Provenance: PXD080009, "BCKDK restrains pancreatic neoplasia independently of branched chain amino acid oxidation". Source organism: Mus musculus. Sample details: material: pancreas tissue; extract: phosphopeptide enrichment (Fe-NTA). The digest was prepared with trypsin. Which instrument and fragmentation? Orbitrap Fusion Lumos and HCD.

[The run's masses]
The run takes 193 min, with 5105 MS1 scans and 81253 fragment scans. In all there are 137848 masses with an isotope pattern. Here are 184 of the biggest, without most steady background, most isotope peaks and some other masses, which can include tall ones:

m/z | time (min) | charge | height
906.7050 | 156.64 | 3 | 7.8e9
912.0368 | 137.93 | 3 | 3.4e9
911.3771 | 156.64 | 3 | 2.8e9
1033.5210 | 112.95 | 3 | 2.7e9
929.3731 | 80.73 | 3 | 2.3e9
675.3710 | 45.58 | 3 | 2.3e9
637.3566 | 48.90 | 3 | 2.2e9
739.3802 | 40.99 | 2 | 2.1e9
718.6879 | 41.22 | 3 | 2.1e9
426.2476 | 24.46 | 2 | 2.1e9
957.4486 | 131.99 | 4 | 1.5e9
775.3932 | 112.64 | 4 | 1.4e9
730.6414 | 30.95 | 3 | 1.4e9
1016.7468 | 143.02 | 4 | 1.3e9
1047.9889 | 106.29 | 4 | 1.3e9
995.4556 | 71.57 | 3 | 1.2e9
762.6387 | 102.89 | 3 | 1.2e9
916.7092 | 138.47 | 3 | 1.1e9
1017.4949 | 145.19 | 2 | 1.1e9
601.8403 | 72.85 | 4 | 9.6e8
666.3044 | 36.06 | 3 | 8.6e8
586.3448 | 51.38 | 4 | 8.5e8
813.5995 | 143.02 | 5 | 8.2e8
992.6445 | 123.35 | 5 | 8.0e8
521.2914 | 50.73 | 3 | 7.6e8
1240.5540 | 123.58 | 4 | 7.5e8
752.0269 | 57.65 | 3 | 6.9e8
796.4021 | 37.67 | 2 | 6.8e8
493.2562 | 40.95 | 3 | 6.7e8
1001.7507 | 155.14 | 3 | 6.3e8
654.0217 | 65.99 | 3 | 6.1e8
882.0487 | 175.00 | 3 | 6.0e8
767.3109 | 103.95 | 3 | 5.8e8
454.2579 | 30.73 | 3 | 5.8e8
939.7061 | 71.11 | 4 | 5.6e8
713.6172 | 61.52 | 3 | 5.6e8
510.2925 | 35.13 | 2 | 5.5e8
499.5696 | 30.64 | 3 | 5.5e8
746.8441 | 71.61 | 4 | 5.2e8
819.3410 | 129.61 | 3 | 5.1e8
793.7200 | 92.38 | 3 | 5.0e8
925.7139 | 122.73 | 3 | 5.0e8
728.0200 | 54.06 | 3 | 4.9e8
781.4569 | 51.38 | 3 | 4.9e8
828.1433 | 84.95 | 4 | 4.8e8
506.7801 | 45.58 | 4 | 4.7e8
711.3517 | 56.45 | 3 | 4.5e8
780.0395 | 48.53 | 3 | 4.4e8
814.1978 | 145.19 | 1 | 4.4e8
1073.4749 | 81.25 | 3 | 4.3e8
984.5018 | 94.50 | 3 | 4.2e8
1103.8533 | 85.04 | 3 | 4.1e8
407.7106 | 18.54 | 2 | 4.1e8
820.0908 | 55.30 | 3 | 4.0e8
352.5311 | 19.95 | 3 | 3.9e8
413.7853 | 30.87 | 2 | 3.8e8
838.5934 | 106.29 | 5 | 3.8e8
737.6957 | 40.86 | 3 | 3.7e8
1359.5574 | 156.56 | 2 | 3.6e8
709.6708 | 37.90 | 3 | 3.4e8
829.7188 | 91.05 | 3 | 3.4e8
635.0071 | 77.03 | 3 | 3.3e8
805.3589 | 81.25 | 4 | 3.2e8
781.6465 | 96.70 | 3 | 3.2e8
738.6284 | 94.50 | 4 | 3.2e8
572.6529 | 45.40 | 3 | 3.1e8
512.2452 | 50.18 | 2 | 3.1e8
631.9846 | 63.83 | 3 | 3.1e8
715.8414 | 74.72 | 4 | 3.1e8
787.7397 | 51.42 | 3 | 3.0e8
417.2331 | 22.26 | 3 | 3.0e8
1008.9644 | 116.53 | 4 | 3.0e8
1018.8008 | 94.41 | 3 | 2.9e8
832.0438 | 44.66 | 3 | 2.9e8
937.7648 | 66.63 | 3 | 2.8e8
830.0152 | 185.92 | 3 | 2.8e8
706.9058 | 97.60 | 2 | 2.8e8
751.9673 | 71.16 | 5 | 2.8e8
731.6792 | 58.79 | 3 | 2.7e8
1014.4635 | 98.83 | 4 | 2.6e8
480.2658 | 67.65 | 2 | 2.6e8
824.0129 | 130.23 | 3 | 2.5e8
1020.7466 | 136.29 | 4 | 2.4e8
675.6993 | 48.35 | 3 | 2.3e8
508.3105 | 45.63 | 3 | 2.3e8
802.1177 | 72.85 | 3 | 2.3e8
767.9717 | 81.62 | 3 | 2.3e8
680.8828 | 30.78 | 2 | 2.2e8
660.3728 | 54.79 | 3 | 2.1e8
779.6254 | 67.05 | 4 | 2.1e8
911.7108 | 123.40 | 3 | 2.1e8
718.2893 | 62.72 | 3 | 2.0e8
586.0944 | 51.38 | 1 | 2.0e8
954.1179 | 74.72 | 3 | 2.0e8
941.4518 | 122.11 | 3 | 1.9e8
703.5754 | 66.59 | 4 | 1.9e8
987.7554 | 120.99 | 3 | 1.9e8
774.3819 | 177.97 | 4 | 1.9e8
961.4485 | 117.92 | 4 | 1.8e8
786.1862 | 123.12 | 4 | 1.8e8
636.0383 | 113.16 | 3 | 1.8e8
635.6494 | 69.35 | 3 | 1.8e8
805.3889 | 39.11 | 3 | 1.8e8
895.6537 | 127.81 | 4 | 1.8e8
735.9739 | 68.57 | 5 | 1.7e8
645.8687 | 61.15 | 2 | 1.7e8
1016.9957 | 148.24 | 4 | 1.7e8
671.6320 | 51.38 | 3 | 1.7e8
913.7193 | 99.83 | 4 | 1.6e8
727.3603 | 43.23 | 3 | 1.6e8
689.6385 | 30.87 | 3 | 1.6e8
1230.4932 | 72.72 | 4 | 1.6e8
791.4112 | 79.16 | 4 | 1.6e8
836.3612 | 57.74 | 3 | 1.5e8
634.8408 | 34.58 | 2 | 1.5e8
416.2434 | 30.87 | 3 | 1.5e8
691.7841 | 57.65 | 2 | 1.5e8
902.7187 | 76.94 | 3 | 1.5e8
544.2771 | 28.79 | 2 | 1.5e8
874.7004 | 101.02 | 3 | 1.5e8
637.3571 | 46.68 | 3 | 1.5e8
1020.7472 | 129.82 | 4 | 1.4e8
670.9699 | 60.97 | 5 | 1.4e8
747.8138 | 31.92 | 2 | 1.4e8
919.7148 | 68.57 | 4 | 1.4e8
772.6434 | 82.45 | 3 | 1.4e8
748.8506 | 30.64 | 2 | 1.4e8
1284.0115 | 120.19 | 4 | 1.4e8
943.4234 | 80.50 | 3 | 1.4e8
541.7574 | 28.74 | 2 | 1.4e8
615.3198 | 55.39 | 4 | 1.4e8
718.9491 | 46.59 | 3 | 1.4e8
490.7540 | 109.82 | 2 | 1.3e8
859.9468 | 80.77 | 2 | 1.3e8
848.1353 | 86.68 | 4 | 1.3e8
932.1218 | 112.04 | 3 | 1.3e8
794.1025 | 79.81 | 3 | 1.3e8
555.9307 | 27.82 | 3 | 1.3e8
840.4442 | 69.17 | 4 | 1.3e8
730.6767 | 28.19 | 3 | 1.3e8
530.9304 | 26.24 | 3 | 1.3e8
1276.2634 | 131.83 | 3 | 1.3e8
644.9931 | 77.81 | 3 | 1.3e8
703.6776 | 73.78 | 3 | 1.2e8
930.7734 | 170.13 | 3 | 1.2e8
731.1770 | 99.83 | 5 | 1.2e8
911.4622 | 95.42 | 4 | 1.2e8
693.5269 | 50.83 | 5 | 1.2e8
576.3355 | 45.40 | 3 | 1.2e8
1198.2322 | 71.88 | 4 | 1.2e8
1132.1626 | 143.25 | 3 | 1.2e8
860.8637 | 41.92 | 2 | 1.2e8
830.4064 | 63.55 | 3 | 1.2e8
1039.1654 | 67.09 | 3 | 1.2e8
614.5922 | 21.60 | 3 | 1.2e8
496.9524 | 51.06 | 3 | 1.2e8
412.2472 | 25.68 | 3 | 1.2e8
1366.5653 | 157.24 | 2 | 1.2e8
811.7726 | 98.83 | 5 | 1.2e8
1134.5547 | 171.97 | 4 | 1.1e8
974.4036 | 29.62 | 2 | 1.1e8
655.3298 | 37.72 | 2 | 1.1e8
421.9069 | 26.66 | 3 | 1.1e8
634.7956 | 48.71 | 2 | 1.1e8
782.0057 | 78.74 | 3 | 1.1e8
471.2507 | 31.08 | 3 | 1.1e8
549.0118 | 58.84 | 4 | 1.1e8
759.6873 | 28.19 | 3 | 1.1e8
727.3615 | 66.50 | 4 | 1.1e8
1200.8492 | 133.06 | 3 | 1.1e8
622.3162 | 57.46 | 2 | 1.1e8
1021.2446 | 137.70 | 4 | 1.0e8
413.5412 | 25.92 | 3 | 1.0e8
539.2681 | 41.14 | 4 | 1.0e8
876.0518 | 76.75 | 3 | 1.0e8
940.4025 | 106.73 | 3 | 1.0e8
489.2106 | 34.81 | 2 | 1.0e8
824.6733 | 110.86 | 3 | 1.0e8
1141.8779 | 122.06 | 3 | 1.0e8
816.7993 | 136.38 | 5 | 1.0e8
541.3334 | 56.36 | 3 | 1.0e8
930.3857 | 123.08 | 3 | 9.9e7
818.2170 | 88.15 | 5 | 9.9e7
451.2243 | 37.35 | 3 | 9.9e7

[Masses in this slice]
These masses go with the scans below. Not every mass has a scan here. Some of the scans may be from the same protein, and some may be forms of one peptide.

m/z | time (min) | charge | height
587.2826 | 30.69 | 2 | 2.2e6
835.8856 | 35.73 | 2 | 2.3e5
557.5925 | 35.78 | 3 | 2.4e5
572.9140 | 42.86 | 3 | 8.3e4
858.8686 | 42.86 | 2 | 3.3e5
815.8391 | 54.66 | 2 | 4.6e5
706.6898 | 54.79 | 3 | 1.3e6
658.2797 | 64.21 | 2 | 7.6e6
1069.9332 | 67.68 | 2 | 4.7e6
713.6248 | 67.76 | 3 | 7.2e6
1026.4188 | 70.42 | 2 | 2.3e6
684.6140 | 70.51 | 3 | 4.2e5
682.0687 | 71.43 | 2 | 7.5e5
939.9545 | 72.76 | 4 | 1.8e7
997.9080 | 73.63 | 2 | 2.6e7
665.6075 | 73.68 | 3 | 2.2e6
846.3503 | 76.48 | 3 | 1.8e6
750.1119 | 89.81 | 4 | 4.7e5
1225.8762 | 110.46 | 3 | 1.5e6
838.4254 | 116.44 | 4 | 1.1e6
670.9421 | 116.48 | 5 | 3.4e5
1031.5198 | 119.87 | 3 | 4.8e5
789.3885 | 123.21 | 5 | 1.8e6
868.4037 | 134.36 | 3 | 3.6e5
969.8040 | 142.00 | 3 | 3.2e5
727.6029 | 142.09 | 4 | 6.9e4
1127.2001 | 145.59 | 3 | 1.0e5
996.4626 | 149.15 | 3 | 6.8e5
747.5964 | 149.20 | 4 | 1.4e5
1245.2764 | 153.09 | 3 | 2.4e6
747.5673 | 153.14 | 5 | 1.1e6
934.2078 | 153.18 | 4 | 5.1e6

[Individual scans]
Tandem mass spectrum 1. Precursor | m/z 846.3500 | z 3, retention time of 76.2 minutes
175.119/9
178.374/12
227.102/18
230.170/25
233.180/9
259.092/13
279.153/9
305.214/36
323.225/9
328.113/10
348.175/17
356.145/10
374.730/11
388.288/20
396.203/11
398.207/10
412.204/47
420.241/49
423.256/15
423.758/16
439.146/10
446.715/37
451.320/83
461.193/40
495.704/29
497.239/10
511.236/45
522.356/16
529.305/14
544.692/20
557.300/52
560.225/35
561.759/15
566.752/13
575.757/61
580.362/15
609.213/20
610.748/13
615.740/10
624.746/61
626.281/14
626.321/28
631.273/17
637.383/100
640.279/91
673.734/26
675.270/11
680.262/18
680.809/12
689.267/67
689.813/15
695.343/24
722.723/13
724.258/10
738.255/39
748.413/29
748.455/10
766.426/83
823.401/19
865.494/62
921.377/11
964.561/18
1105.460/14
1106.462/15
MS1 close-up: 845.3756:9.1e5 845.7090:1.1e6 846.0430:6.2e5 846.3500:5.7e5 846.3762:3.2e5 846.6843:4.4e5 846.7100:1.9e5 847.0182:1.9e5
First choice: [TMTpro]-DHS[Phospho]S[Phospho]QS[Phospho]EEEVVEGEK[TMTpro] (prob. 98%)
From: BCL2/adenovirus E1B 19 kDa protein-interacting protein 3-like (Bnip3l, Q9Z2F7)
Fragment matches:
m/z 637.383: y3
m/z 766.426: y4
m/z 451.320: y1
m/z 865.494: y5
m/z 557.300: b2
m/z 420.241: b1
m/z 461.193: b5-H3PO4++
m/z 738.255: b9-H3PO4++
m/z 305.214: tag ion
m/z 748.413: y4-H2O
m/z 626.321: b3-H3PO4
m/z 673.734: b8-H3PO4++
m/z 544.692: b6-H3PO4++
m/z 609.213: b7-H3PO4++
m/z 964.561: y6
m/z 580.362: y2
m/z 529.305: a2
m/z 722.723: b8++
m/z 259.092: EE internal
m/z 921.377: b5-H3PO4
m/z 279.153: b2++

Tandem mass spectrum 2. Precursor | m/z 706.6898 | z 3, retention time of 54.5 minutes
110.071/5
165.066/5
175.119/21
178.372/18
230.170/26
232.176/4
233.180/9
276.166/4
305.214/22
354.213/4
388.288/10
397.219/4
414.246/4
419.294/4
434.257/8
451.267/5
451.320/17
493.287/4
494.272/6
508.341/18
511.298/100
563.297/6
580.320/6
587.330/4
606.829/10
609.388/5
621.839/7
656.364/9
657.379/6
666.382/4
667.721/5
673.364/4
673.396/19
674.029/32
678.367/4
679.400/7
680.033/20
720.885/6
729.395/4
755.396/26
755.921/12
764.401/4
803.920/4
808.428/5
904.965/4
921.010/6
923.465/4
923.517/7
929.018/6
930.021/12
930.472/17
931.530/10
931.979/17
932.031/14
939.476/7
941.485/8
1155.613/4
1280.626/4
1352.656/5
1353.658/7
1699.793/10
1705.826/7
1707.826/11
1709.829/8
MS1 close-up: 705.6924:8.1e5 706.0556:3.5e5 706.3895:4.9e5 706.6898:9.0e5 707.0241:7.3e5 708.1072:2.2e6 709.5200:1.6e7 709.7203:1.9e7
First choice: [TMTpro]-EEC[Carbamidomethyl]GK[TMTpro]VES[Phospho]PPAAR (prob. 99%)
From: E3 ubiquitin-protein ligase Praja-1 (Pja1, O55176)
Fragment matches:
m/z 511.298: y5
m/z 674.029: parent-H3PO4+++
m/z 755.396: b8-H3PO4++
m/z 305.214: tag ion
m/z 175.119: y1
m/z 606.829: b5++
m/z 656.364: b6++
m/z 434.257: b1
m/z 580.320: y6-H3PO4
m/z 720.885: b7++
m/z 494.272: y5-NH3
m/z 563.297: b2
m/z 808.428: y8-H3PO4
m/z 414.246: y4
m/z 803.920: b9-H3PO4++
m/z 729.395: y11-H3PO4++
m/z 397.219: y4-NH3

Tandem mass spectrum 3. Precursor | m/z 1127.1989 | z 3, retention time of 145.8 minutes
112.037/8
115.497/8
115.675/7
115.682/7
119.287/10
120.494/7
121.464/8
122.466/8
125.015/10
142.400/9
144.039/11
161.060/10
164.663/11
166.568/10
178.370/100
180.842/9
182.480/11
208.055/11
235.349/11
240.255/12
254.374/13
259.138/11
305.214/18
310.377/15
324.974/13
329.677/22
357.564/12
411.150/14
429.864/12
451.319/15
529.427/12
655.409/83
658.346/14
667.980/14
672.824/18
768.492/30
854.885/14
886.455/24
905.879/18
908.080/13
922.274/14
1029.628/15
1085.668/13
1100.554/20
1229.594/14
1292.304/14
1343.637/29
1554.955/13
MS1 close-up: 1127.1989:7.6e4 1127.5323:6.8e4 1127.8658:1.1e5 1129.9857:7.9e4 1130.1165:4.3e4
First choice: [TMTpro]-SHELDVDENPDS[Phospho]EVDDNGFLLGFK[TMTpro] (prob. 90%)
From: Trimethylguanosine synthase (Tgs1, Q923W1)
Fragment matches:
m/z 655.409: y3
m/z 768.492: y4
m/z 1343.637: b9
m/z 886.455: b5
m/z 329.677: b3++
m/z 1100.554: b7
m/z 305.214: tag ion
m/z 451.319: y1
m/z 658.346: b3
m/z 1229.594: b8
m/z 1085.668: y7
m/z 908.080: y21+++

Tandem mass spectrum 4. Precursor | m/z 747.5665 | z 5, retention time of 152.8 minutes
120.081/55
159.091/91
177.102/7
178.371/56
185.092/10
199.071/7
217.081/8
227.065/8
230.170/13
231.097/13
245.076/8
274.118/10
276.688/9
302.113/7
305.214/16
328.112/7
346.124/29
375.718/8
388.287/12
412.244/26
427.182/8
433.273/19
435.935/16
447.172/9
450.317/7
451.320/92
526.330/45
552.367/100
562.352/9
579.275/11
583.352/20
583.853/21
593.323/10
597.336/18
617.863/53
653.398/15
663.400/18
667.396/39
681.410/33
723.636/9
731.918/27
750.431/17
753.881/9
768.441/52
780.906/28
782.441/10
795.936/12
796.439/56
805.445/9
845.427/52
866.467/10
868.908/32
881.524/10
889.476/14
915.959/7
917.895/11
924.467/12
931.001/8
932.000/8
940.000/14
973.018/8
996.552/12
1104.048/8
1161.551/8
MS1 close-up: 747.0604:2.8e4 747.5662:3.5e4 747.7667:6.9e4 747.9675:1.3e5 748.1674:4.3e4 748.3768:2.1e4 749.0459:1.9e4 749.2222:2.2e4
First choice: [TMTpro]-GAWK[TMTpro]NS[Phospho]VEEWTTEDWTEDLSETK[TMTpro] (prob. 99%)
From: Ubiquitin-associated protein 2 (Ubap2, Q91VX2)
Fragment matches:
m/z 552.367: y2
m/z 451.320: y1
m/z 159.091: imm(W)
m/z 796.439: b9-H3PO4++
m/z 617.863: b6-H3PO4++
m/z 768.441: y4
m/z 845.427: b9++
m/z 526.330: b4++
m/z 667.396: b7-H3PO4++
m/z 681.410: y3
m/z 346.124: TED internal
m/z 780.906: b8++
m/z 731.918: b8-H3PO4++
m/z 583.853: b5++ isotope
m/z 583.352: b5++
m/z 433.273: b2
m/z 663.400: y3-H2O
m/z 750.431: y4-H2O
m/z 305.214: tag ion
m/z 889.476: b10-H3PO4++
m/z 940.000: b11-H3PO4++
m/z 231.097: TE internal
m/z 996.552: y6
m/z 881.524: y5
m/z 274.118: DW-CO internal
m/z 447.172: TTED internal
m/z 276.688: y2++
m/z 245.076: ED internal
m/z 1161.551: b14++
m/z 227.065: ED-H2O internal
m/z 375.718: y4-H2O++
m/z 217.081: SE internal
m/z 328.112: TED-H2O internal
m/z 302.113: DW internal
m/z 199.071: SE-H2O internal

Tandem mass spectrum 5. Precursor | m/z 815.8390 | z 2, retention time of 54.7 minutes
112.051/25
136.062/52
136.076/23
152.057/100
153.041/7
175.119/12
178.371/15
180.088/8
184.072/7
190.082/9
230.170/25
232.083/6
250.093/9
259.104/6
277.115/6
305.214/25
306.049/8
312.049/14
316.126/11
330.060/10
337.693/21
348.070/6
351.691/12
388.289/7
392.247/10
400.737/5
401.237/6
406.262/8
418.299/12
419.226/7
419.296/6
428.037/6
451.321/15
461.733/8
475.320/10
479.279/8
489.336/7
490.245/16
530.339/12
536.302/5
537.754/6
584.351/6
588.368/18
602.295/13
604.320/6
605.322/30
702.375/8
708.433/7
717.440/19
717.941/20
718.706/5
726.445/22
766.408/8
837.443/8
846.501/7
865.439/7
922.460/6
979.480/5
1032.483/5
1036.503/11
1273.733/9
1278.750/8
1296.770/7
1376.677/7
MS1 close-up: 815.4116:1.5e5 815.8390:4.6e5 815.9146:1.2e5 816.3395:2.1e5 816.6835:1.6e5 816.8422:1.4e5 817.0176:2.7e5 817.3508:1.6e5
First choice: [TMTpro]-SSGS[Phospho]PYGGGYGSGGG (prob. 85%)
From: Heterogeneous nuclear ribonucleoprotein A3 (Hnrnpa3, Q8BG05)
Fragment matches:
m/z 605.322: b4-H3PO4
m/z 305.214: tag ion
m/z 136.076: imm(Y)
m/z 316.126: y5-H2O
m/z 1036.503: b9-H3PO4
m/z 392.247: b1
m/z 190.082: y3
m/z 702.375: b5-H3PO4
m/z 479.279: b2
m/z 865.439: b6-H3PO4
m/z 259.104: y4-H2O
m/z 922.460: b7-H3PO4
m/z 277.115: y4
m/z 979.480: b8-H3PO4
m/z 536.302: b3

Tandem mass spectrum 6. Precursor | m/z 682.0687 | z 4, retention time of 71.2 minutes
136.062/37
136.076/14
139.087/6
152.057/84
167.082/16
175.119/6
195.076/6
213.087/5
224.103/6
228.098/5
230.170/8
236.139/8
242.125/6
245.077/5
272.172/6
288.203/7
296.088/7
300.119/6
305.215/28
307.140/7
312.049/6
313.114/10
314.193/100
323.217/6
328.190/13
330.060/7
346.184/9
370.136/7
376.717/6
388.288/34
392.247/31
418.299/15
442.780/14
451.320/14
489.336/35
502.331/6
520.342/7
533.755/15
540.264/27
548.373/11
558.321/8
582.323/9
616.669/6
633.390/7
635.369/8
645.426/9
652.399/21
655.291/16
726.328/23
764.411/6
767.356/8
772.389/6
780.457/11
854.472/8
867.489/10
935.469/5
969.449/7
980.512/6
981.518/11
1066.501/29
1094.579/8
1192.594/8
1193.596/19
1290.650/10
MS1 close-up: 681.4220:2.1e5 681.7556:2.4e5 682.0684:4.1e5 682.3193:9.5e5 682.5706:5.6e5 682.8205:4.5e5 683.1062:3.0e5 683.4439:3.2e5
First choice: [TMTpro]-IAYQSSAS[Phospho]PPDSAPGSVAN[Deamidated]GHGGGR (prob. 90%)
From: Ubiquitin-associated protein 2 (Ubap2, Q91VX2)
Fragment matches:
m/z 489.336: b2
m/z 1066.501: y12
m/z 305.215: tag ion
m/z 540.264: y6
m/z 726.328: y8
m/z 652.399: b3
m/z 655.291: y7
m/z 418.299: b1
m/z 533.755: y12++
m/z 136.076: imm(Y)
m/z 780.457: b4
m/z 867.489: b5
m/z 346.184: y4
m/z 1094.579: b8-H3PO4
m/z 767.356: y17++
m/z 969.449: y11
m/z 175.119: y1
m/z 242.125: y5++
m/z 300.119: PDS internal

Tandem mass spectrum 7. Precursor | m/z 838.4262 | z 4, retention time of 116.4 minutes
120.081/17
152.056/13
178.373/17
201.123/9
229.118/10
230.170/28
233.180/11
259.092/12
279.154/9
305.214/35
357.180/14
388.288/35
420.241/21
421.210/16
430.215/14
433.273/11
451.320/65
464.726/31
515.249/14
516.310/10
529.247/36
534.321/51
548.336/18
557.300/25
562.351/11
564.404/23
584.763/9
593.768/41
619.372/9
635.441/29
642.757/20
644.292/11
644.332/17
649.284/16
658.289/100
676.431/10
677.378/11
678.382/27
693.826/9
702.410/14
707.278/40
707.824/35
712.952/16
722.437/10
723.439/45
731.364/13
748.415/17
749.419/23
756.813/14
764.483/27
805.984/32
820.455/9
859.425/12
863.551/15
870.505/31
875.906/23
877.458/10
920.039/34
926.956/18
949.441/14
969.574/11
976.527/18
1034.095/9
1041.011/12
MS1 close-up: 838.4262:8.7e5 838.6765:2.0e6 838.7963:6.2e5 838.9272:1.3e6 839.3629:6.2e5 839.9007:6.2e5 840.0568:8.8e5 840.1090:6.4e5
Relative to scan 1, this peptide measures about 813.65 Da heavier. Recurring here: that scan's b1, b2, b2++ and y1.
First choice: [TMTpro]-DHSSQS[Phospho]EEEVVEGEK[TMTpro]EVEALK[TMTpro] (prob. 90%); [TMTpro]-DHSS[Phospho]QSEEEVVEGEK[TMTpro]EVEALK[TMTpro] (prob. 10%)
The fragments leave the site open.
From: BCL2/adenovirus E1B 19 kDa protein-interacting protein 3-like (Bnip3l, Q9Z2F7)
Fragment matches, taking the likeliest candidate:
m/z 658.289: b9-H3PO4++
m/z 451.320: y1
m/z 593.768: b8-H3PO4++
m/z 707.278: b9++
m/z 529.247: b7-H3PO4++
m/z 305.214: tag ion
m/z 707.824: b10-H3PO4++
m/z 920.039: y11++
m/z 805.984: y9++
m/z 464.726: b6-H3PO4++
m/z 870.505: y10++
m/z 635.441: y3
m/z 764.483: y4
m/z 557.300: b2
m/z 564.404: y2
m/z 420.241: b1
m/z 642.757: b8++
m/z 748.415: EGEK[TMTpro] internal
m/z 644.332: b3
m/z 712.952: y7++
m/z 421.210: b5-H2O++
m/z 863.551: y5
m/z 756.813: b10++
m/z 430.215: b5++
m/z 357.180: b4-H2O++
m/z 731.364: b4
m/z 859.425: b5
m/z 259.092: EE internal
m/z 969.574: y12++
m/z 562.351: EK[TMTpro] internal
m/z 229.118: EV internal
m/z 619.372: GEK[TMTpro] internal
m/z 279.154: b2++
m/z 1034.095: y13++
m/z 201.123: EV-CO internal

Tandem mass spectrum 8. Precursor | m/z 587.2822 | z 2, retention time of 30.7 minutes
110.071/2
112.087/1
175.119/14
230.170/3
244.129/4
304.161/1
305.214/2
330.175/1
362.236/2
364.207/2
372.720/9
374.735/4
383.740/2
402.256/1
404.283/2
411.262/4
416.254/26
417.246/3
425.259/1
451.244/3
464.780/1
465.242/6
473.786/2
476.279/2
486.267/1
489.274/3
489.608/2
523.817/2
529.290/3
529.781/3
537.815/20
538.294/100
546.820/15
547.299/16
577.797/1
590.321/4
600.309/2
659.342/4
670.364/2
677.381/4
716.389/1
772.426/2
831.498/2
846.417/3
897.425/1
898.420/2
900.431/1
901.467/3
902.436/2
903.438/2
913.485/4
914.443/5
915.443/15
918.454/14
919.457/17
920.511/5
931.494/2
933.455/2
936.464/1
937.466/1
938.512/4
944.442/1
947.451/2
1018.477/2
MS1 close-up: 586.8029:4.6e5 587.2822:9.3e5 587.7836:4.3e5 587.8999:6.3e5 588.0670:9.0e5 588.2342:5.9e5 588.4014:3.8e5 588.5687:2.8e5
First choice: [TMTpro]-GNNS[Phospho]LER (prob. 80%)
From: E3 ubiquitin-protein ligase Praja-1 (Pja1, O55176), if the peptide is right
Fragment matches:
m/z 538.294: parent-H3PO4++
m/z 175.119: y1
m/z 659.342: b4-H3PO4
m/z 590.321: b3
m/z 417.246: y3
m/z 901.467: b6-H3PO4
m/z 362.236: b1
m/z 772.426: b5-H3PO4
m/z 476.279: b2
m/z 305.214: tag ion
m/z 600.309: y5-H3PO4
m/z 304.161: y2
m/z 112.087: imm(R-NH3)
m/z 486.267: y4-H3PO4

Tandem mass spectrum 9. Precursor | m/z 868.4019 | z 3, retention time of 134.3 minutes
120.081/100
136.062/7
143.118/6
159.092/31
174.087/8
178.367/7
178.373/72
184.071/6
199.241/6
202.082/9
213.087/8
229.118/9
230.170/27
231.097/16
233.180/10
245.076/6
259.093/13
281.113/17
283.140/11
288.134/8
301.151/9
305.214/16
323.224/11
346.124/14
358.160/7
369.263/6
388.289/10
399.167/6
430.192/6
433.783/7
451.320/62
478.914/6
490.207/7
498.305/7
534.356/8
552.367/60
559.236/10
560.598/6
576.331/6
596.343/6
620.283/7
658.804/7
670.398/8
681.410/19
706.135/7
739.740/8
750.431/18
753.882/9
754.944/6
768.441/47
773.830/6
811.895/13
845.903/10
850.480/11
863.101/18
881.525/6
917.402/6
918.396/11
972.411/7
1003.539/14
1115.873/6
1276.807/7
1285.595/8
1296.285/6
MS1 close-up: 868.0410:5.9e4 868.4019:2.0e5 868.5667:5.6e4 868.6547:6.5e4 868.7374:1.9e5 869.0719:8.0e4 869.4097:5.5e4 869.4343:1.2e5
Relative to scan 4, this peptide measures about 1130.61 Da lighter. Shared peaks include that scan's y1, y2, y3, y4 and y5.
First choice: NSVEEWTTEDWTEDLSETK[TMTpro] (prob. 99%)
From: Ubiquitin-associated protein 2 (Ubap2, Q91VX2)
Fragment matches:
m/z 451.320: y1
m/z 552.367: y2
m/z 768.441: y4
m/z 159.092: imm(W)
m/z 681.410: y3
m/z 750.431: y4-H2O
m/z 305.214: tag ion
m/z 346.124: TED internal
m/z 283.140: b3-H2O
m/z 559.236: b5
m/z 301.151: b3
m/z 202.082: b2
m/z 174.087: a2
m/z 534.356: y2-H2O
m/z 358.160: VEE internal
m/z 881.525: y5
m/z 184.071: b2-H2O
m/z 430.192: b4

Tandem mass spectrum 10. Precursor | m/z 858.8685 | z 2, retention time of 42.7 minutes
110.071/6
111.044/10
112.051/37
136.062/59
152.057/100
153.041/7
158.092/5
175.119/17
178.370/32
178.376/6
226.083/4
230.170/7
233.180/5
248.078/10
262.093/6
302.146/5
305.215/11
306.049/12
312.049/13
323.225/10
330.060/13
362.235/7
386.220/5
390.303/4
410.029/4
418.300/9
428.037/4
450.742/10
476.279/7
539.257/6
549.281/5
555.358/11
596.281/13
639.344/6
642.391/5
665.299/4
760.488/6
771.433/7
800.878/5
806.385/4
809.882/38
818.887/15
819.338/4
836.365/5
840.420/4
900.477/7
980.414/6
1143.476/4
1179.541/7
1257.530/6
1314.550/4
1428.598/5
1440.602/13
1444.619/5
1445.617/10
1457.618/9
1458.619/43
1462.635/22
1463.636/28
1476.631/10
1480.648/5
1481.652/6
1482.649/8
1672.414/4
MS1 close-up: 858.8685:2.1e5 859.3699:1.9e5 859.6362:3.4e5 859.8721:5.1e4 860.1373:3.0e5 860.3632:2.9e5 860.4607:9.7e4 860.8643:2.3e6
First choice: [TMTpro]-GGGYGSGGGS[Phospho]GGYGSR (prob. 98%)
From: Heterogeneous nuclear ribonucleoprotein A3 (Hnrnpa3, Q8BG05)
Fragment matches:
m/z 809.882: parent-H3PO4++
m/z 175.119: y1
m/z 596.281: y6
m/z 305.215: tag ion
m/z 362.235: b1
m/z 476.279: b3
m/z 639.344: b4
m/z 980.414: y12-H3PO4
m/z 1257.530: y15-H3PO4
m/z 539.257: y5
m/z 836.365: y10-H3PO4
m/z 302.146: y3-NH3
m/z 158.092: y1-NH3
m/z 840.420: b7
m/z 1143.476: y13-H3PO4
m/z 665.299: y7-H3PO4

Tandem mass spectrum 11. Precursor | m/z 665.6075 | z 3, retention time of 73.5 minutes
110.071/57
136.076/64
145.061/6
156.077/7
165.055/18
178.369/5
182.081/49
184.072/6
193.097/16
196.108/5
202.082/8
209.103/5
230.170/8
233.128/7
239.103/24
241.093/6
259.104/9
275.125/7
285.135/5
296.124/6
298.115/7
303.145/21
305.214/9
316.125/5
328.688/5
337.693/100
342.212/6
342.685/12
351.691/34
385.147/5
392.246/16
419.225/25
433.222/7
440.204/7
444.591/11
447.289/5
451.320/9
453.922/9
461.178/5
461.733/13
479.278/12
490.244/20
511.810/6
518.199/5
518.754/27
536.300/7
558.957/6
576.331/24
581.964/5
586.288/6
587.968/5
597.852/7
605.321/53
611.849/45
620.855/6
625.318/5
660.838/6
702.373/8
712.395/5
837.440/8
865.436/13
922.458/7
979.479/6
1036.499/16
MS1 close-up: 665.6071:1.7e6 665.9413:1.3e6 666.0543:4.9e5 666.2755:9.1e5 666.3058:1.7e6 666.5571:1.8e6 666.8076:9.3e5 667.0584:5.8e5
Against scan 5, the neutral mass is about 364.14 Da heavier. The peaks in common include that scan's b1, b2 and b3.
First choice: [TMTpro]-SSGS[Phospho]PYGGGYGSGGGSGGY (prob. 85%)
From: Heterogeneous nuclear ribonucleoprotein A3 (Hnrnpa3, Q8BG05)
Fragment matches:
m/z 136.076: imm(Y)
m/z 605.321: b4-H3PO4
m/z 182.081: y1
m/z 239.103: y2
m/z 1036.499: b9-H3PO4
m/z 392.246: b1
m/z 865.436: b6-H3PO4
m/z 479.278: b2
m/z 259.104: GSGG internal
m/z 305.214: tag ion
m/z 702.373: b5-H3PO4
m/z 202.082: GSG internal
m/z 536.300: b3
m/z 922.458: b7-H3PO4
m/z 184.072: GSG-H2O internal
m/z 296.124: y3
m/z 979.479: b8-H3PO4

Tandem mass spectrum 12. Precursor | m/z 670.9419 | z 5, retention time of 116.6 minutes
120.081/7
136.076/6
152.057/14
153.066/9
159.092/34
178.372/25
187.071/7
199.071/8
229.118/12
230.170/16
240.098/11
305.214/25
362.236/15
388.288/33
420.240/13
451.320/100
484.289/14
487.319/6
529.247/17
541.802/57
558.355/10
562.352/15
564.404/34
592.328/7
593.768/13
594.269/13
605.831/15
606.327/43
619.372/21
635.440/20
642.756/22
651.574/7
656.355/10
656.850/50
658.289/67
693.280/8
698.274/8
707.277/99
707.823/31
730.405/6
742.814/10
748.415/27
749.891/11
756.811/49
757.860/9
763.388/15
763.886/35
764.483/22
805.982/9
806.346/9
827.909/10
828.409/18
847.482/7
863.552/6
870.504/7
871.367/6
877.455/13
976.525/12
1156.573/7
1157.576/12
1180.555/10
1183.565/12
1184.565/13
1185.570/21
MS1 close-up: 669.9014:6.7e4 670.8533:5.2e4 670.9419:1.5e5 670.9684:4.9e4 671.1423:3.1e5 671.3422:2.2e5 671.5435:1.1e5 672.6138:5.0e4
Same neutral mass as scan 7, at another charge and at about the same time. A modification may sit on another residue here, which would move the fragments between the two sites. Shared peaks include that scan's b10++, y1, y2, y3, y4, y5, y9++ and y10++.
First choice: [TMTpro]-DHS[Phospho]SQSEEEVVEGEK[TMTpro]EVEALK[TMTpro] (prob. 50%); [TMTpro]-DHSS[Phospho]QSEEEVVEGEK[TMTpro]EVEALK[TMTpro] (prob. 25%); [TMTpro]-DHSSQS[Phospho]EEEVVEGEK[TMTpro]EVEALK[TMTpro] (prob. 20%)
The fragments leave the site open.
From: BCL2/adenovirus E1B 19 kDa protein-interacting protein 3-like (Bnip3l, Q9Z2F7)
Fragment matches, taking the likeliest candidate:
m/z 451.320: y1
m/z 707.277: b9++
m/z 658.289: b9-H3PO4++
m/z 756.811: b10++
m/z 564.404: y2
m/z 707.823: b10-H3PO4++
m/z 748.415: EGEK[TMTpro] internal
m/z 305.214: tag ion
m/z 764.483: y4
m/z 642.756: b8++
m/z 619.372: GEK[TMTpro] internal
m/z 635.440: y3
m/z 529.247: b7-H3PO4++
m/z 562.352: EK[TMTpro] internal
m/z 594.269: b8-H3PO4++ isotope
m/z 593.768: b8-H3PO4++
m/z 420.240: b1
m/z 229.118: EV internal
m/z 806.346: b11++
m/z 805.982: y9++
m/z 698.274: b9-H2O++
m/z 187.071: EG internal
m/z 870.504: y10++
m/z 863.552: y5

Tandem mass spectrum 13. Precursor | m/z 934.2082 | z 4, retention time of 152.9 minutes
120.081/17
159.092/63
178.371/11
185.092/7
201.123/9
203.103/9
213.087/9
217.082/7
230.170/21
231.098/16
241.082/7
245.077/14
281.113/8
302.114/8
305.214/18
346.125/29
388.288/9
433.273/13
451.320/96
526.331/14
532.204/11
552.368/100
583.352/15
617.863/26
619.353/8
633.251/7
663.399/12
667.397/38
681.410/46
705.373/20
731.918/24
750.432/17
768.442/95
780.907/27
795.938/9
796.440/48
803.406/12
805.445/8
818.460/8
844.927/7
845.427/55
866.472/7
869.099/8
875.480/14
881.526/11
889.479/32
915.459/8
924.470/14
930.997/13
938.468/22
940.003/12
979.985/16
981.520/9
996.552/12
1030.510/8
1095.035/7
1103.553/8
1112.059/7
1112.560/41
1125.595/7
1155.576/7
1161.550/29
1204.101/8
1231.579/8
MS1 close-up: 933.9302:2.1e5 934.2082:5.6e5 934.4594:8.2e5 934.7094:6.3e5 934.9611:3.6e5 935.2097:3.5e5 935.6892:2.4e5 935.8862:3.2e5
Same neutral mass as scan 4, at another charge and at about the same time. The peaks in common include that scan's b9++, b14++, y1, y2, y3, y4, y5 and y6.
First choice: [TMTpro]-GAWK[TMTpro]NS[Phospho]VEEWTTEDWTEDLSETK[TMTpro] (prob. 99%)
From: Ubiquitin-associated protein 2 (Ubap2, Q91VX2)
Fragment matches:
m/z 552.368: y2
m/z 451.320: y1
m/z 768.442: y4
m/z 159.092: imm(W)
m/z 845.427: b9++
m/z 796.440: b9-H3PO4++
m/z 681.410: y3
m/z 1112.560: b14-H3PO4++
m/z 667.397: b7-H3PO4++
m/z 889.479: b10-H3PO4++
m/z 1161.550: b14++
m/z 346.125: TED internal
m/z 780.907: b8++
m/z 617.863: b6-H3PO4++
m/z 731.918: b8-H3PO4++
m/z 938.468: b10++
m/z 305.214: tag ion
m/z 750.432: y4-H2O
m/z 231.098: TE internal
m/z 979.985: b11-H2O++
m/z 583.352: b5++
m/z 245.077: ED internal
m/z 526.331: b4++
m/z 433.273: b2
m/z 996.552: y6
m/z 663.399: y3-H2O
m/z 940.003: b11-H3PO4++
m/z 881.526: y5
m/z 532.204: TEDW internal
m/z 203.103: TT internal
m/z 213.087: TE-H2O internal
m/z 201.123: LS internal
m/z 619.353: b3
m/z 1030.510: b12-H2O++
m/z 302.114: DW internal
m/z 185.092: TT-H2O internal
m/z 1125.595: y7
m/z 217.082: SE internal
m/z 1095.035: b13-H2O++

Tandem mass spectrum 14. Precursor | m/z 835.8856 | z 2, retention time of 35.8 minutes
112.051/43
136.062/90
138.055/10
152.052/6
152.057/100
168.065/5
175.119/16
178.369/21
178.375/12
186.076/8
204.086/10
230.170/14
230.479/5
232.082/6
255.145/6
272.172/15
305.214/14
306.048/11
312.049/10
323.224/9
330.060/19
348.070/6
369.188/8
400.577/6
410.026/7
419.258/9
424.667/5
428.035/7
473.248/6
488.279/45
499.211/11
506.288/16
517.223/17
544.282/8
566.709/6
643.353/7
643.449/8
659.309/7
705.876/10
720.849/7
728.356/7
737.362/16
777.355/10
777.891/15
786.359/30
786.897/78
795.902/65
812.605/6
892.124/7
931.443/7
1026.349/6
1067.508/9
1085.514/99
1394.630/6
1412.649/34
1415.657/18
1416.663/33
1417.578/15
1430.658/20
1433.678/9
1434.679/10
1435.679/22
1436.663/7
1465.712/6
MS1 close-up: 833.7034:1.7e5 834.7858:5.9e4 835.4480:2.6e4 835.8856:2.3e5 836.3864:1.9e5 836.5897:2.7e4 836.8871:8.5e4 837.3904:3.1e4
First choice: [TMTpro]-NS[Phospho]PGC[Carbamidomethyl]QVASNPR (prob. 99%)
From: 5'-3' exoribonuclease 2 (Xrn2, Q9DBR1)
Fragment matches:
m/z 1085.514: y10
m/z 786.897: parent-H3PO4++
m/z 488.279: b2-H3PO4
m/z 175.119: y1
m/z 272.172: y2
m/z 305.214: tag ion
m/z 419.258: b1
m/z 1067.508: y10-H2O
m/z 544.282: y5
m/z 369.188: y3-NH3
m/z 643.353: y6
m/z 931.443: y8
m/z 255.145: y2-NH3
m/z 473.248: y4

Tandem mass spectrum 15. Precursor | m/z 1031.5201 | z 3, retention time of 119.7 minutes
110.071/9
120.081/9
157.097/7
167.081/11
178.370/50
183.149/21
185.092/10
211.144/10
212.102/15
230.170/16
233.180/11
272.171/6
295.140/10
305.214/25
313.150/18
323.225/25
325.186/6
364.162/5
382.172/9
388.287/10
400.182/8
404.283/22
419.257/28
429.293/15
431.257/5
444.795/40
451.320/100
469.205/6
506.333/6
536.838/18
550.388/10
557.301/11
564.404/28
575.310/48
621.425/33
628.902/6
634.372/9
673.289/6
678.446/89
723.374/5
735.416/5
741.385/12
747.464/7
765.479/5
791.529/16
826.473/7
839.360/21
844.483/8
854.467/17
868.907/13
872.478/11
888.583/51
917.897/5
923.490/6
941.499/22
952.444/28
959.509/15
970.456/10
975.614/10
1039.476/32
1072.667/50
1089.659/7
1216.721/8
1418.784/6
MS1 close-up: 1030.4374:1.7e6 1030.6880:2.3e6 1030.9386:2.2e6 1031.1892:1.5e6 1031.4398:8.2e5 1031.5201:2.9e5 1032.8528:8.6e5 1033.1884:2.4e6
First choice: [TMTpro]-NSS[Phospho]PSISPNTSFASDGSPSPLGGIK[TMTpro] (prob. 75%); [TMTpro]-NS[Phospho]SPSISPNTSFASDGSPSPLGGIK[TMTpro] (prob. 25%)
The fragments leave the site open.
From: 5'-3' exoribonuclease 2 (Xrn2, Q9DBR1)
Fragment matches, taking the likeliest candidate:
m/z 451.320: y1
m/z 678.446: y4
m/z 888.583: y6
m/z 1072.667: y8
m/z 575.310: b3-H3PO4
m/z 444.795: y6++
m/z 621.425: y3
m/z 1039.476: b7-H2O
m/z 419.257: b1
m/z 564.404: y2
m/z 952.444: b6-H2O
m/z 305.214: tag ion
m/z 839.360: b5-H2O
m/z 183.149: PL-CO internal
m/z 536.838: y8++
m/z 313.150: PNT internal
m/z 791.529: y5
m/z 959.509: b7-H3PO4
m/z 212.102: PN internal
m/z 872.478: b6-H3PO4
m/z 167.081: PS-H2O internal
m/z 185.092: PS internal
m/z 970.456: b6
m/z 975.614: y7
m/z 295.140: PNT-H2O internal
m/z 211.144: PL internal
m/z 120.081: imm(F)
m/z 400.182: SPNT internal
m/z 1216.721: y10
m/z 157.097: PS-CO internal
m/z 1418.784: y12
m/z 673.289: b3
m/z 325.186: PLGG internal

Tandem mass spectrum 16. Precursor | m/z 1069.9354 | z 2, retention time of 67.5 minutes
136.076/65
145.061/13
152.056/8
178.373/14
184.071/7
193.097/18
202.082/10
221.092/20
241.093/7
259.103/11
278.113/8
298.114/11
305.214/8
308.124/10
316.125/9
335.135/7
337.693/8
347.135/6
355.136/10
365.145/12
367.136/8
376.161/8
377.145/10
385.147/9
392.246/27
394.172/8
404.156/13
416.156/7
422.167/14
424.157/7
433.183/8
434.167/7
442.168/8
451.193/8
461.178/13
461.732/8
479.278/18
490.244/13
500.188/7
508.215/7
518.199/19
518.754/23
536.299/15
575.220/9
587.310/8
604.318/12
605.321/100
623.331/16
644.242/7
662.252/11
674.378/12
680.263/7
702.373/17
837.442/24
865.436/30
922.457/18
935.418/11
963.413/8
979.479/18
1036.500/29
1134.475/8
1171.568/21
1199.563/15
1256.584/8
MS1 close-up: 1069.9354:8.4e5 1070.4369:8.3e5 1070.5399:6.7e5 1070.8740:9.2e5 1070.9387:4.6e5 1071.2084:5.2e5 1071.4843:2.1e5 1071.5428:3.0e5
Compared with scan 11, the neutral mass is about 144.06 Da heavier. Shared peaks include that scan's b1, b2 and b3.
First choice: [TMTpro]-SSGS[Phospho]PYGGGYGSGGGSGGYGS (prob. 85%)
From: Heterogeneous nuclear ribonucleoprotein A3 (Hnrnpa3, Q8BG05)
Fragment matches:
m/z 605.321: b4-H3PO4
m/z 136.076: imm(Y)
m/z 865.436: b6-H3PO4
m/z 1036.500: b9-H3PO4
m/z 392.246: b1
m/z 221.092: YG internal
m/z 479.278: b2
m/z 922.457: b7-H3PO4
m/z 979.479: b8-H3PO4
m/z 193.097: YG-CO internal
m/z 702.373: b5-H3PO4
m/z 536.299: b3
m/z 1199.563: b10-H3PO4
m/z 422.167: y5-H2O
m/z 145.061: y2-H2O
m/z 365.145: y4-H2O
m/z 259.103: GSGG internal
m/z 935.418: a6
m/z 308.124: y3-H2O
m/z 202.082: GSG internal
m/z 278.113: YGG internal
m/z 1134.475: b9
m/z 963.413: b6
m/z 1256.584: b11-H3PO4
m/z 305.214: tag ion
m/z 335.135: YGGG internal
m/z 184.071: GSG-H2O internal
m/z 680.263: y9-H2O

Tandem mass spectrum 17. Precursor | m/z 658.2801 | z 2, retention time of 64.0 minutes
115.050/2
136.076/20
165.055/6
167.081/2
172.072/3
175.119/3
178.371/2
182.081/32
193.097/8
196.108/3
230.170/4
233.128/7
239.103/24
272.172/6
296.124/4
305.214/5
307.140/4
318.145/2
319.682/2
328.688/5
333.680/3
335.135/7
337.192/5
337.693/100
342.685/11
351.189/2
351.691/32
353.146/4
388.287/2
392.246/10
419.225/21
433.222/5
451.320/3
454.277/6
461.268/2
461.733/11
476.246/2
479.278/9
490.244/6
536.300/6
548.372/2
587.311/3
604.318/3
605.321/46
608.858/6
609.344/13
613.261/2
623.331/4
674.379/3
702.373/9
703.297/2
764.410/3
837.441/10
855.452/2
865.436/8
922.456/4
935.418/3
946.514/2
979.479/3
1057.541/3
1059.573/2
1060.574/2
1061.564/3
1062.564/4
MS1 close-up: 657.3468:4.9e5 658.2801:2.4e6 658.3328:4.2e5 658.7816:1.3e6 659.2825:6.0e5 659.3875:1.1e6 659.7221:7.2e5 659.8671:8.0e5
Compared with scan 5, the neutral mass is about 315.12 Da lighter. Recurring here: that scan's b1, b2 and b3.
First choice: [TMTpro]-SSGS[Phospho]PYGGGY (prob. 99%)
From: Heterogeneous nuclear ribonucleoprotein A3 (Hnrnpa3, Q8BG05)
Fragment matches:
m/z 605.321: b4-H3PO4
m/z 182.081: y1
m/z 239.103: y2
m/z 136.076: imm(Y)
m/z 392.246: b1
m/z 479.278: b2
m/z 702.373: b5-H3PO4
m/z 865.436: b6-H3PO4
m/z 335.135: y4-H2O
m/z 536.300: b3
m/z 305.214: tag ion
m/z 922.456: b7-H3PO4
m/z 296.124: y3
m/z 353.146: y4
m/z 172.072: GGG internal
m/z 979.479: b8-H3PO4
m/z 318.145: PYG internal
m/z 613.261: y6
m/z 461.268: b2-H2O
m/z 703.297: b4

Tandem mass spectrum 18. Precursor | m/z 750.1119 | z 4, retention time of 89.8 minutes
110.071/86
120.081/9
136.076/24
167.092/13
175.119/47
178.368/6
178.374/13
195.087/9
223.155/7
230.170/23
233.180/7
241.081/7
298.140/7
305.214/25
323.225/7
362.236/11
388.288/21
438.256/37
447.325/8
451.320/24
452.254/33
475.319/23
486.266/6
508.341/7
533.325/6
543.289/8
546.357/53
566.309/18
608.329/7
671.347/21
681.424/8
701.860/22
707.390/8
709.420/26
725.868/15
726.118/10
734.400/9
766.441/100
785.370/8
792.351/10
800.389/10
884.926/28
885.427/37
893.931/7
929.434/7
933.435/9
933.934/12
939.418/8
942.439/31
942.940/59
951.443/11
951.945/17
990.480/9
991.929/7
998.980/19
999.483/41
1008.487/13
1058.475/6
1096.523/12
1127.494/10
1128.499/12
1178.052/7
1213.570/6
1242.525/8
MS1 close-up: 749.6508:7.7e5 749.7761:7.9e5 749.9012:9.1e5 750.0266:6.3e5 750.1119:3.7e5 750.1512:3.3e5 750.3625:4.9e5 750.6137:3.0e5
First choice: [TMTpro]-GLAYGHIDTVVARDS[Phospho]EEEGAGPVDR (prob. 80%); [TMTpro]-GLAYGHIDT[Phospho]VVARDSEEEGAGPVDR (prob. 20%)
The fragments leave the site open.
From: E3 ubiquitin-protein ligase Praja-1 (Pja1, O55176)
Fragment matches, taking the likeliest candidate:
m/z 766.441: b5
m/z 110.071: imm(H)
m/z 942.940: y18-H3PO4++ isotope
m/z 546.357: b3
m/z 175.119: y1
m/z 999.483: y19-H3PO4++ isotope
m/z 885.427: y17-H3PO4++ isotope
m/z 452.254: b6++
m/z 942.439: y18-H3PO4++
m/z 884.926: y17-H3PO4++
m/z 709.420: b4
m/z 305.214: tag ion
m/z 136.076: imm(Y)
m/z 475.319: b2
m/z 671.347: y7
m/z 998.980: y19-H3PO4++
m/z 566.309: b8++
m/z 167.092: GH-CO internal
m/z 1128.499: y11-H3PO4 isotope
m/z 362.236: b1
m/z 800.389: y8
m/z 1127.494: y11-H3PO4
m/z 195.087: GH internal
m/z 1242.525: y12-H3PO4
m/z 447.325: a2
m/z 681.424: a4
m/z 543.289: y5
m/z 929.434: y9
m/z 1058.475: y10
m/z 486.266: y4

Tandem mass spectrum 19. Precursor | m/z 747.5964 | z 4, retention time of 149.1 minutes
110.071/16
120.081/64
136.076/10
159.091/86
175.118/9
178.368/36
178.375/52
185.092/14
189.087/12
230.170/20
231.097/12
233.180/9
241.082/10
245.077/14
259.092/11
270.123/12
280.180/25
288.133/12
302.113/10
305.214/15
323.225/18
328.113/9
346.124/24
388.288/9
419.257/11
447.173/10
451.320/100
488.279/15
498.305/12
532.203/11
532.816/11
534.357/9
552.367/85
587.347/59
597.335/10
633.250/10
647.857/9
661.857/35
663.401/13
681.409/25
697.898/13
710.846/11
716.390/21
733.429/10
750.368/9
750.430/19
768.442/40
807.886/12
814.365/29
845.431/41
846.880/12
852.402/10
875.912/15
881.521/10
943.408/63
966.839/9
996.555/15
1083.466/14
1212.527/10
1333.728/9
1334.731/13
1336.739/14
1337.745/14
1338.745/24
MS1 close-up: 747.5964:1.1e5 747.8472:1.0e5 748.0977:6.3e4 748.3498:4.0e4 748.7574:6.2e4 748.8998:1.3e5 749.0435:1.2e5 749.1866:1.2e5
Against scan 9, this peptide measures about 384.17 Da heavier. The peaks in common include that scan's y1, y2, y3, y4 and y5. Moved by the same mass: that scan's b4 to 814.365, b5 to 943.408.
First choice: [TMTpro]-NS[Phospho]VEEWTTEDWTEDLSETK[TMTpro] (prob. 99%)
From: Ubiquitin-associated protein 2 (Ubap2, Q91VX2)
Fragment matches:
m/z 451.320: y1
m/z 159.091: imm(W)
m/z 552.367: y2
m/z 943.408: b5
m/z 587.347: b3-H3PO4
m/z 845.431: b5-H3PO4
m/z 768.442: y4
m/z 814.365: b4
m/z 681.409: y3
m/z 346.124: TED internal
m/z 716.390: b4-H3PO4
m/z 750.430: y4-H2O
m/z 488.279: b2-H3PO4
m/z 305.214: tag ion
m/z 996.555: y6
m/z 245.077: ED internal
m/z 663.401: y3-H2O
m/z 231.097: TE internal
m/z 288.133: WT internal
m/z 270.123: WT-H2O internal
m/z 532.203: TEDW internal
m/z 419.257: b1
m/z 259.092: EE internal
m/z 881.521: y5
m/z 447.173: TTED internal
m/z 302.113: DW internal
m/z 1212.527: b7-H2O
m/z 241.082: EE-H2O internal
m/z 328.113: TED-H2O internal
m/z 534.357: y2-H2O

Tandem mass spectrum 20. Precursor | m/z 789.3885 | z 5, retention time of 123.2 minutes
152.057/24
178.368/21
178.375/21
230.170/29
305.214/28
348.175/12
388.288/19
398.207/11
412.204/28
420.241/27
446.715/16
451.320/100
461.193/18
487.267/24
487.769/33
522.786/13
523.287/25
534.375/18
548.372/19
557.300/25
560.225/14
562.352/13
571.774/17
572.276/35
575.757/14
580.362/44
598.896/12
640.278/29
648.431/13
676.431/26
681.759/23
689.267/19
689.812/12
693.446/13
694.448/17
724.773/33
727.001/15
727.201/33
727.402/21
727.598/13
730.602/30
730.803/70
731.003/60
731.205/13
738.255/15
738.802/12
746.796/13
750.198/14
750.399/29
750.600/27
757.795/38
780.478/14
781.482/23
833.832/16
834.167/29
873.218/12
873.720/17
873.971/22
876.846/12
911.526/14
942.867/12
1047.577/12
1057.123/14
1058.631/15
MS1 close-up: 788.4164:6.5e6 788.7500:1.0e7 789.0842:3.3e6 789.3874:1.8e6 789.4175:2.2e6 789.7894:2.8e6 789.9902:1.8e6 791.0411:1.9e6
Relative to scan 7, this peptide measures about 592.23 Da heavier. Recurring here: scan 7's b1, b2 and y1.
First choice: [TMTpro]-DHS[Phospho]S[Phospho]QS[Phospho]EEEVVEGEK[TMTpro]EVEALK[TMTpro]K[TMTpro] (prob. 95%)
From: BCL2/adenovirus E1B 19 kDa protein-interacting protein 3-like (Bnip3l, Q9Z2F7)
Fragment matches:
m/z 451.320: y1
m/z 757.795: y12+++
m/z 724.773: y11+++
m/z 834.167: y14+++ isotope
m/z 305.214: tag ion
m/z 420.241: b1
m/z 557.300: b2
m/z 681.759: y10+++
m/z 534.375: y4++
m/z 461.193: b5-H3PO4++
m/z 833.832: y14+++
m/z 738.255: b9-H3PO4++
m/z 648.431: y6++
m/z 876.846: y15+++
m/z 598.896: y5++

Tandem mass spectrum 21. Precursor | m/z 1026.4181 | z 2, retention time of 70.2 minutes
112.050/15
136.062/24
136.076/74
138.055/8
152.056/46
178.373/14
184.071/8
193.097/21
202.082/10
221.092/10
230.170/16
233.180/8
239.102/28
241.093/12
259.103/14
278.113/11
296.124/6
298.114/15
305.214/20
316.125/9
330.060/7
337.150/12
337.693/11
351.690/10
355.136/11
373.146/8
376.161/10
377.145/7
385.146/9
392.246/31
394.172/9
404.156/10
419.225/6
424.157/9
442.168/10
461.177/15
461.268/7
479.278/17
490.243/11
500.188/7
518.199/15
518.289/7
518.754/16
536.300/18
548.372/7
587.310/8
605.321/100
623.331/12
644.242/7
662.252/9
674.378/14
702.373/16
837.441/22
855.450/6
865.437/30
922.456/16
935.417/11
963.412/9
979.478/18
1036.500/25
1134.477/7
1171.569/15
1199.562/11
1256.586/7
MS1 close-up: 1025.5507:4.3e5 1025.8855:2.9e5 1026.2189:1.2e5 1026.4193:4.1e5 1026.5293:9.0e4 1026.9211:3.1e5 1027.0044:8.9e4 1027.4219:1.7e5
Compared with scan 11, this peptide measures about 57.02 Da heavier. Shared peaks include scan 11's b1, b2 and b3. Shifted by that mass: that scan's y1 to 239.102 (y2 here), y2 to 296.124 (y3 here).
First choice: [TMTpro]-SSGS[Phospho]PYGGGYGSGGGSGGYG (prob. 95%)
From: Heterogeneous nuclear ribonucleoprotein A3 (Hnrnpa3, Q8BG05)
Fragment matches:
m/z 605.321: b4-H3PO4
m/z 136.076: imm(Y)
m/z 392.246: b1
m/z 865.437: b6-H3PO4
m/z 239.102: y2
m/z 1036.500: b9-H3PO4
m/z 305.214: tag ion
m/z 979.478: b8-H3PO4
m/z 536.300: b3
m/z 479.278: b2
m/z 922.456: b7-H3PO4
m/z 702.373: b5-H3PO4
m/z 259.103: GSGG internal
m/z 1199.562: b10-H3PO4
m/z 278.113: y3-H2O
m/z 935.417: a6
m/z 221.092: y2-H2O
m/z 202.082: GSG internal
m/z 963.412: b6
m/z 184.071: GSG-H2O internal
m/z 1134.477: b9
m/z 461.268: b2-H2O
m/z 1256.586: b11-H3PO4
m/z 518.289: b3-H2O
m/z 296.124: y3

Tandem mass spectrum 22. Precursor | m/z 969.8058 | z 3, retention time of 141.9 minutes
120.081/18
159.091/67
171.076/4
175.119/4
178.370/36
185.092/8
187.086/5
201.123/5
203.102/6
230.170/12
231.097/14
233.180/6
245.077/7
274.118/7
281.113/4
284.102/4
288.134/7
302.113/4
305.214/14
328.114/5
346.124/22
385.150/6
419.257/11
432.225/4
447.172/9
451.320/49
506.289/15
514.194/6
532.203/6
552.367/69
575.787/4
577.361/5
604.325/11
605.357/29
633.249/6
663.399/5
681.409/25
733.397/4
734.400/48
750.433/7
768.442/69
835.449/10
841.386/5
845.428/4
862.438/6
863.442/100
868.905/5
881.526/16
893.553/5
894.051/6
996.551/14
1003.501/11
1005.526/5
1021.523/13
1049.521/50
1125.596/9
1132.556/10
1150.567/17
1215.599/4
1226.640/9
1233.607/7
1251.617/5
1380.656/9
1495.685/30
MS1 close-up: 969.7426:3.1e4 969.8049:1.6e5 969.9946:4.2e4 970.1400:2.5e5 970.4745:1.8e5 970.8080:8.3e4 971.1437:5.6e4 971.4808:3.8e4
Compared with scan 9, this peptide measures about 304.21 Da heavier. The peaks in common include that scan's y1, y2, y3, y4 and y5. Shifted by that mass: that scan's b2 to 506.289, b3 to 605.357, b4 to 734.400, b5 to 863.442.
First choice: [TMTpro]-NSVEEWTTEDWTEDLSETK[TMTpro] (prob. 99%)
From: Ubiquitin-associated protein 2 (Ubap2, Q91VX2)
Fragment matches:
m/z 863.442: b5
m/z 552.367: y2
m/z 768.442: y4
m/z 159.091: imm(W)
m/z 1049.521: b6
m/z 451.320: y1
m/z 734.400: b4
m/z 1495.685: b10
m/z 605.357: b3
m/z 681.409: y3
m/z 346.124: TED internal
m/z 1150.567: b7
m/z 881.526: y5
m/z 506.289: b2
m/z 996.551: y6
m/z 305.214: tag ion
m/z 231.097: TE internal
m/z 1021.523: a6
m/z 419.257: b1
m/z 1132.556: b7-H2O
m/z 835.449: a5
m/z 1125.596: y7
m/z 1380.656: b9
m/z 447.172: TTED internal
m/z 1226.640: y8
m/z 185.092: TT-H2O internal
m/z 1233.607: b8-H2O
m/z 245.077: ED internal
m/z 274.118: DW-CO internal
m/z 288.134: WT internal
m/z 750.433: y4-H2O
m/z 532.203: TEDW internal
m/z 203.102: TT internal
m/z 328.114: TED-H2O internal
m/z 201.123: LS internal
m/z 577.361: a3
m/z 1251.617: b8
m/z 663.399: y3-H2O
m/z 845.428: b5-H2O
m/z 302.113: DW internal

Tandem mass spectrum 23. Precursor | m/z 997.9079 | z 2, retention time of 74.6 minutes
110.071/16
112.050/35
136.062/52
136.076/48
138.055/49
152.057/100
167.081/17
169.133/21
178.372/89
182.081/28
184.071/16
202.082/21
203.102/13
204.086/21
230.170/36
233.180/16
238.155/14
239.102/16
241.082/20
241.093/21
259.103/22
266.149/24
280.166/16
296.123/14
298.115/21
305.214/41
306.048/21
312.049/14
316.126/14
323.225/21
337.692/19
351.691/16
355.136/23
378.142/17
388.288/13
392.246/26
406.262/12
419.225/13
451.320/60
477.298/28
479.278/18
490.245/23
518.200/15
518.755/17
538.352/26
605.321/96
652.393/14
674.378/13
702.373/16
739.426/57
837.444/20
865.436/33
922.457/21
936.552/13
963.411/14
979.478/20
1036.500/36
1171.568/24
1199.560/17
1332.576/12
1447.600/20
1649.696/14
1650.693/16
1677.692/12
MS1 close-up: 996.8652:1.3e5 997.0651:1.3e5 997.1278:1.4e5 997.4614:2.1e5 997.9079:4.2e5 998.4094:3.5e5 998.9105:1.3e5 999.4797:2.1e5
The same neutral mass as scan 11, at another charge. The peaks in common include scan 11's b1, b2, y1, y2 and y3.
First choice: [TMTpro]-SSGS[Phospho]PYGGGYGSGGGSGGY (prob. 80%)
From: Heterogeneous nuclear ribonucleoprotein A3 (Hnrnpa3, Q8BG05), if the peptide is right
Fragment matches:
m/z 605.321: b4-H3PO4
m/z 136.076: imm(Y)
m/z 305.214: tag ion
m/z 1036.500: b9-H3PO4
m/z 865.436: b6-H3PO4
m/z 182.081: y1
m/z 392.246: b1
m/z 259.103: GSGG internal
m/z 922.457: b7-H3PO4
m/z 202.082: GSG internal
m/z 979.478: b8-H3PO4
m/z 479.278: b2
m/z 1199.560: b10-H3PO4
m/z 702.373: b5-H3PO4
m/z 239.102: y2
m/z 184.071: GSG-H2O internal
m/z 296.123: y3
m/z 963.411: b6

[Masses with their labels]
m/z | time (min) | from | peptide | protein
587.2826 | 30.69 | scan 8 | [TMTpro]-GNNS[Phospho]LER (uncertain) | Pja1, if the peptide is right
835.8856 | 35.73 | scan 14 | [TMTpro]-NS[Phospho]PGC[Carbamidomethyl]QVASNPR | Xrn2
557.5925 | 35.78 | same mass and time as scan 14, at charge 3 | [TMTpro]-NS[Phospho]PGC[Carbamidomethyl]QVASNPR | Xrn2
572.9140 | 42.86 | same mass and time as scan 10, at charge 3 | [TMTpro]-GGGYGSGGGS[Phospho]GGYGSR | Hnrnpa3
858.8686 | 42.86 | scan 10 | [TMTpro]-GGGYGSGGGS[Phospho]GGYGSR | Hnrnpa3
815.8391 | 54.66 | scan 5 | [TMTpro]-SSGS[Phospho]PYGGGYGSGGG | Hnrnpa3
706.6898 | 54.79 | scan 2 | [TMTpro]-EEC[Carbamidomethyl]GK[TMTpro]VES[Phospho]PPAAR | Pja1
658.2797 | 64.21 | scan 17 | [TMTpro]-SSGS[Phospho]PYGGGY | Hnrnpa3
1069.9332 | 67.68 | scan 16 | [TMTpro]-SSGS[Phospho]PYGGGYGSGGGSGGYGS | Hnrnpa3
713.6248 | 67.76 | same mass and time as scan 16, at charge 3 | [TMTpro]-SSGS[Phospho]PYGGGYGSGGGSGGYGS | Hnrnpa3
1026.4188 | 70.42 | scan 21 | [TMTpro]-SSGS[Phospho]PYGGGYGSGGGSGGYG | Hnrnpa3
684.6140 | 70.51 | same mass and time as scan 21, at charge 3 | [TMTpro]-SSGS[Phospho]PYGGGYGSGGGSGGYG | Hnrnpa3
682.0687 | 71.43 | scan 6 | [TMTpro]-IAYQSSAS[Phospho]PPDSAPGSVAN[Deamidated]GHGGGR | Ubap2
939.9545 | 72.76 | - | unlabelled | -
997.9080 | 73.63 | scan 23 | [TMTpro]-SSGS[Phospho]PYGGGYGSGGGSGGY (uncertain) | Hnrnpa3, if the peptide is right
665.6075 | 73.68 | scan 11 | [TMTpro]-SSGS[Phospho]PYGGGYGSGGGSGGY | Hnrnpa3
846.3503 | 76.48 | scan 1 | [TMTpro]-DHS[Phospho]S[Phospho]QS[Phospho]EEEVVEGEK[TMTpro] | Bnip3l
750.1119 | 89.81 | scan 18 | [TMTpro]-GLAYGHIDTVVARDS[Phospho]EEEGAGPVDR (site uncertain) | Pja1
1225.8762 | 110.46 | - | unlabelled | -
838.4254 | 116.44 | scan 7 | [TMTpro]-DHSSQS[Phospho]EEEVVEGEK[TMTpro]EVEALK[TMTpro] (site uncertain) | Bnip3l
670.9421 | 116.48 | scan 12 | [TMTpro]-DHS[Phospho]SQSEEEVVEGEK[TMTpro]EVEALK[TMTpro] (site uncertain) | Bnip3l
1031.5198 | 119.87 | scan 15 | [TMTpro]-NSS[Phospho]PSISPNTSFASDGSPSPLGGIK[TMTpro] (site uncertain) | Xrn2
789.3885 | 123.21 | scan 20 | [TMTpro]-DHS[Phospho]S[Phospho]QS[Phospho]EEEVVEGEK[TMTpro]EVEALK[TMTpro]K[TMTpro] | Bnip3l
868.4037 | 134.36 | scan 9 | NSVEEWTTEDWTEDLSETK[TMTpro] | Ubap2
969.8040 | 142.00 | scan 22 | [TMTpro]-NSVEEWTTEDWTEDLSETK[TMTpro] | Ubap2
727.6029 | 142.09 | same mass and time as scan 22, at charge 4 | [TMTpro]-NSVEEWTTEDWTEDLSETK[TMTpro] | Ubap2
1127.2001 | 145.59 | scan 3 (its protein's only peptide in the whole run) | [TMTpro]-SHELDVDENPDS[Phospho]EVDDNGFLLGFK[TMTpro] | Tgs1 (rests on one peptide)
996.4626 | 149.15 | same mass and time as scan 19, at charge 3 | [TMTpro]-NS[Phospho]VEEWTTEDWTEDLSETK[TMTpro] | Ubap2
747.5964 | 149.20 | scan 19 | [TMTpro]-NS[Phospho]VEEWTTEDWTEDLSETK[TMTpro] | Ubap2
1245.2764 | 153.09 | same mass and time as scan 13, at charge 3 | [TMTpro]-GAWK[TMTpro]NS[Phospho]VEEWTTEDWTEDLSETK[TMTpro] | Ubap2
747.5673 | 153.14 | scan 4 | [TMTpro]-GAWK[TMTpro]NS[Phospho]VEEWTTEDWTEDLSETK[TMTpro] | Ubap2
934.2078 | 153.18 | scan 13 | [TMTpro]-GAWK[TMTpro]NS[Phospho]VEEWTTEDWTEDLSETK[TMTpro] | Ubap2

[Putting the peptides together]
- Scans 1, 7, 12 and 20: 3 peptides of BCL2/adenovirus E1B 19 kDa protein-interacting protein 3-like (Bnip3l, Q9Z2F7). These scans cover residues 114-135 of its 218 residues.
- Scans 2 and 18: 2 peptides of E3 ubiquitin-protein ligase Praja-1 (Pja1, O55176). These scans cover residues 74-98 and 130-142 of its 578 residues. Scan 8 may belong here too.
- Scans 4, 6, 9, 13, 19 and 22: 3 peptides of Ubiquitin-associated protein 2 (Ubap2, Q91VX2). These scans cover residues 249-271 and 627-651 of its 1132 residues.
- Scans 5, 10, 11, 16, 17 and 21: 6 peptides of Heterogeneous nuclear ribonucleoprotein A3 (Hnrnpa3, Q8BG05). These scans cover residues 356-377 of its 379 residues. Scan 23 may belong here too.
- Scans 14 and 15: 2 peptides of 5'-3' exoribonuclease 2 (Xrn2, Q9DBR1). These scans cover residues 447-458 and 469-493 of its 951 residues.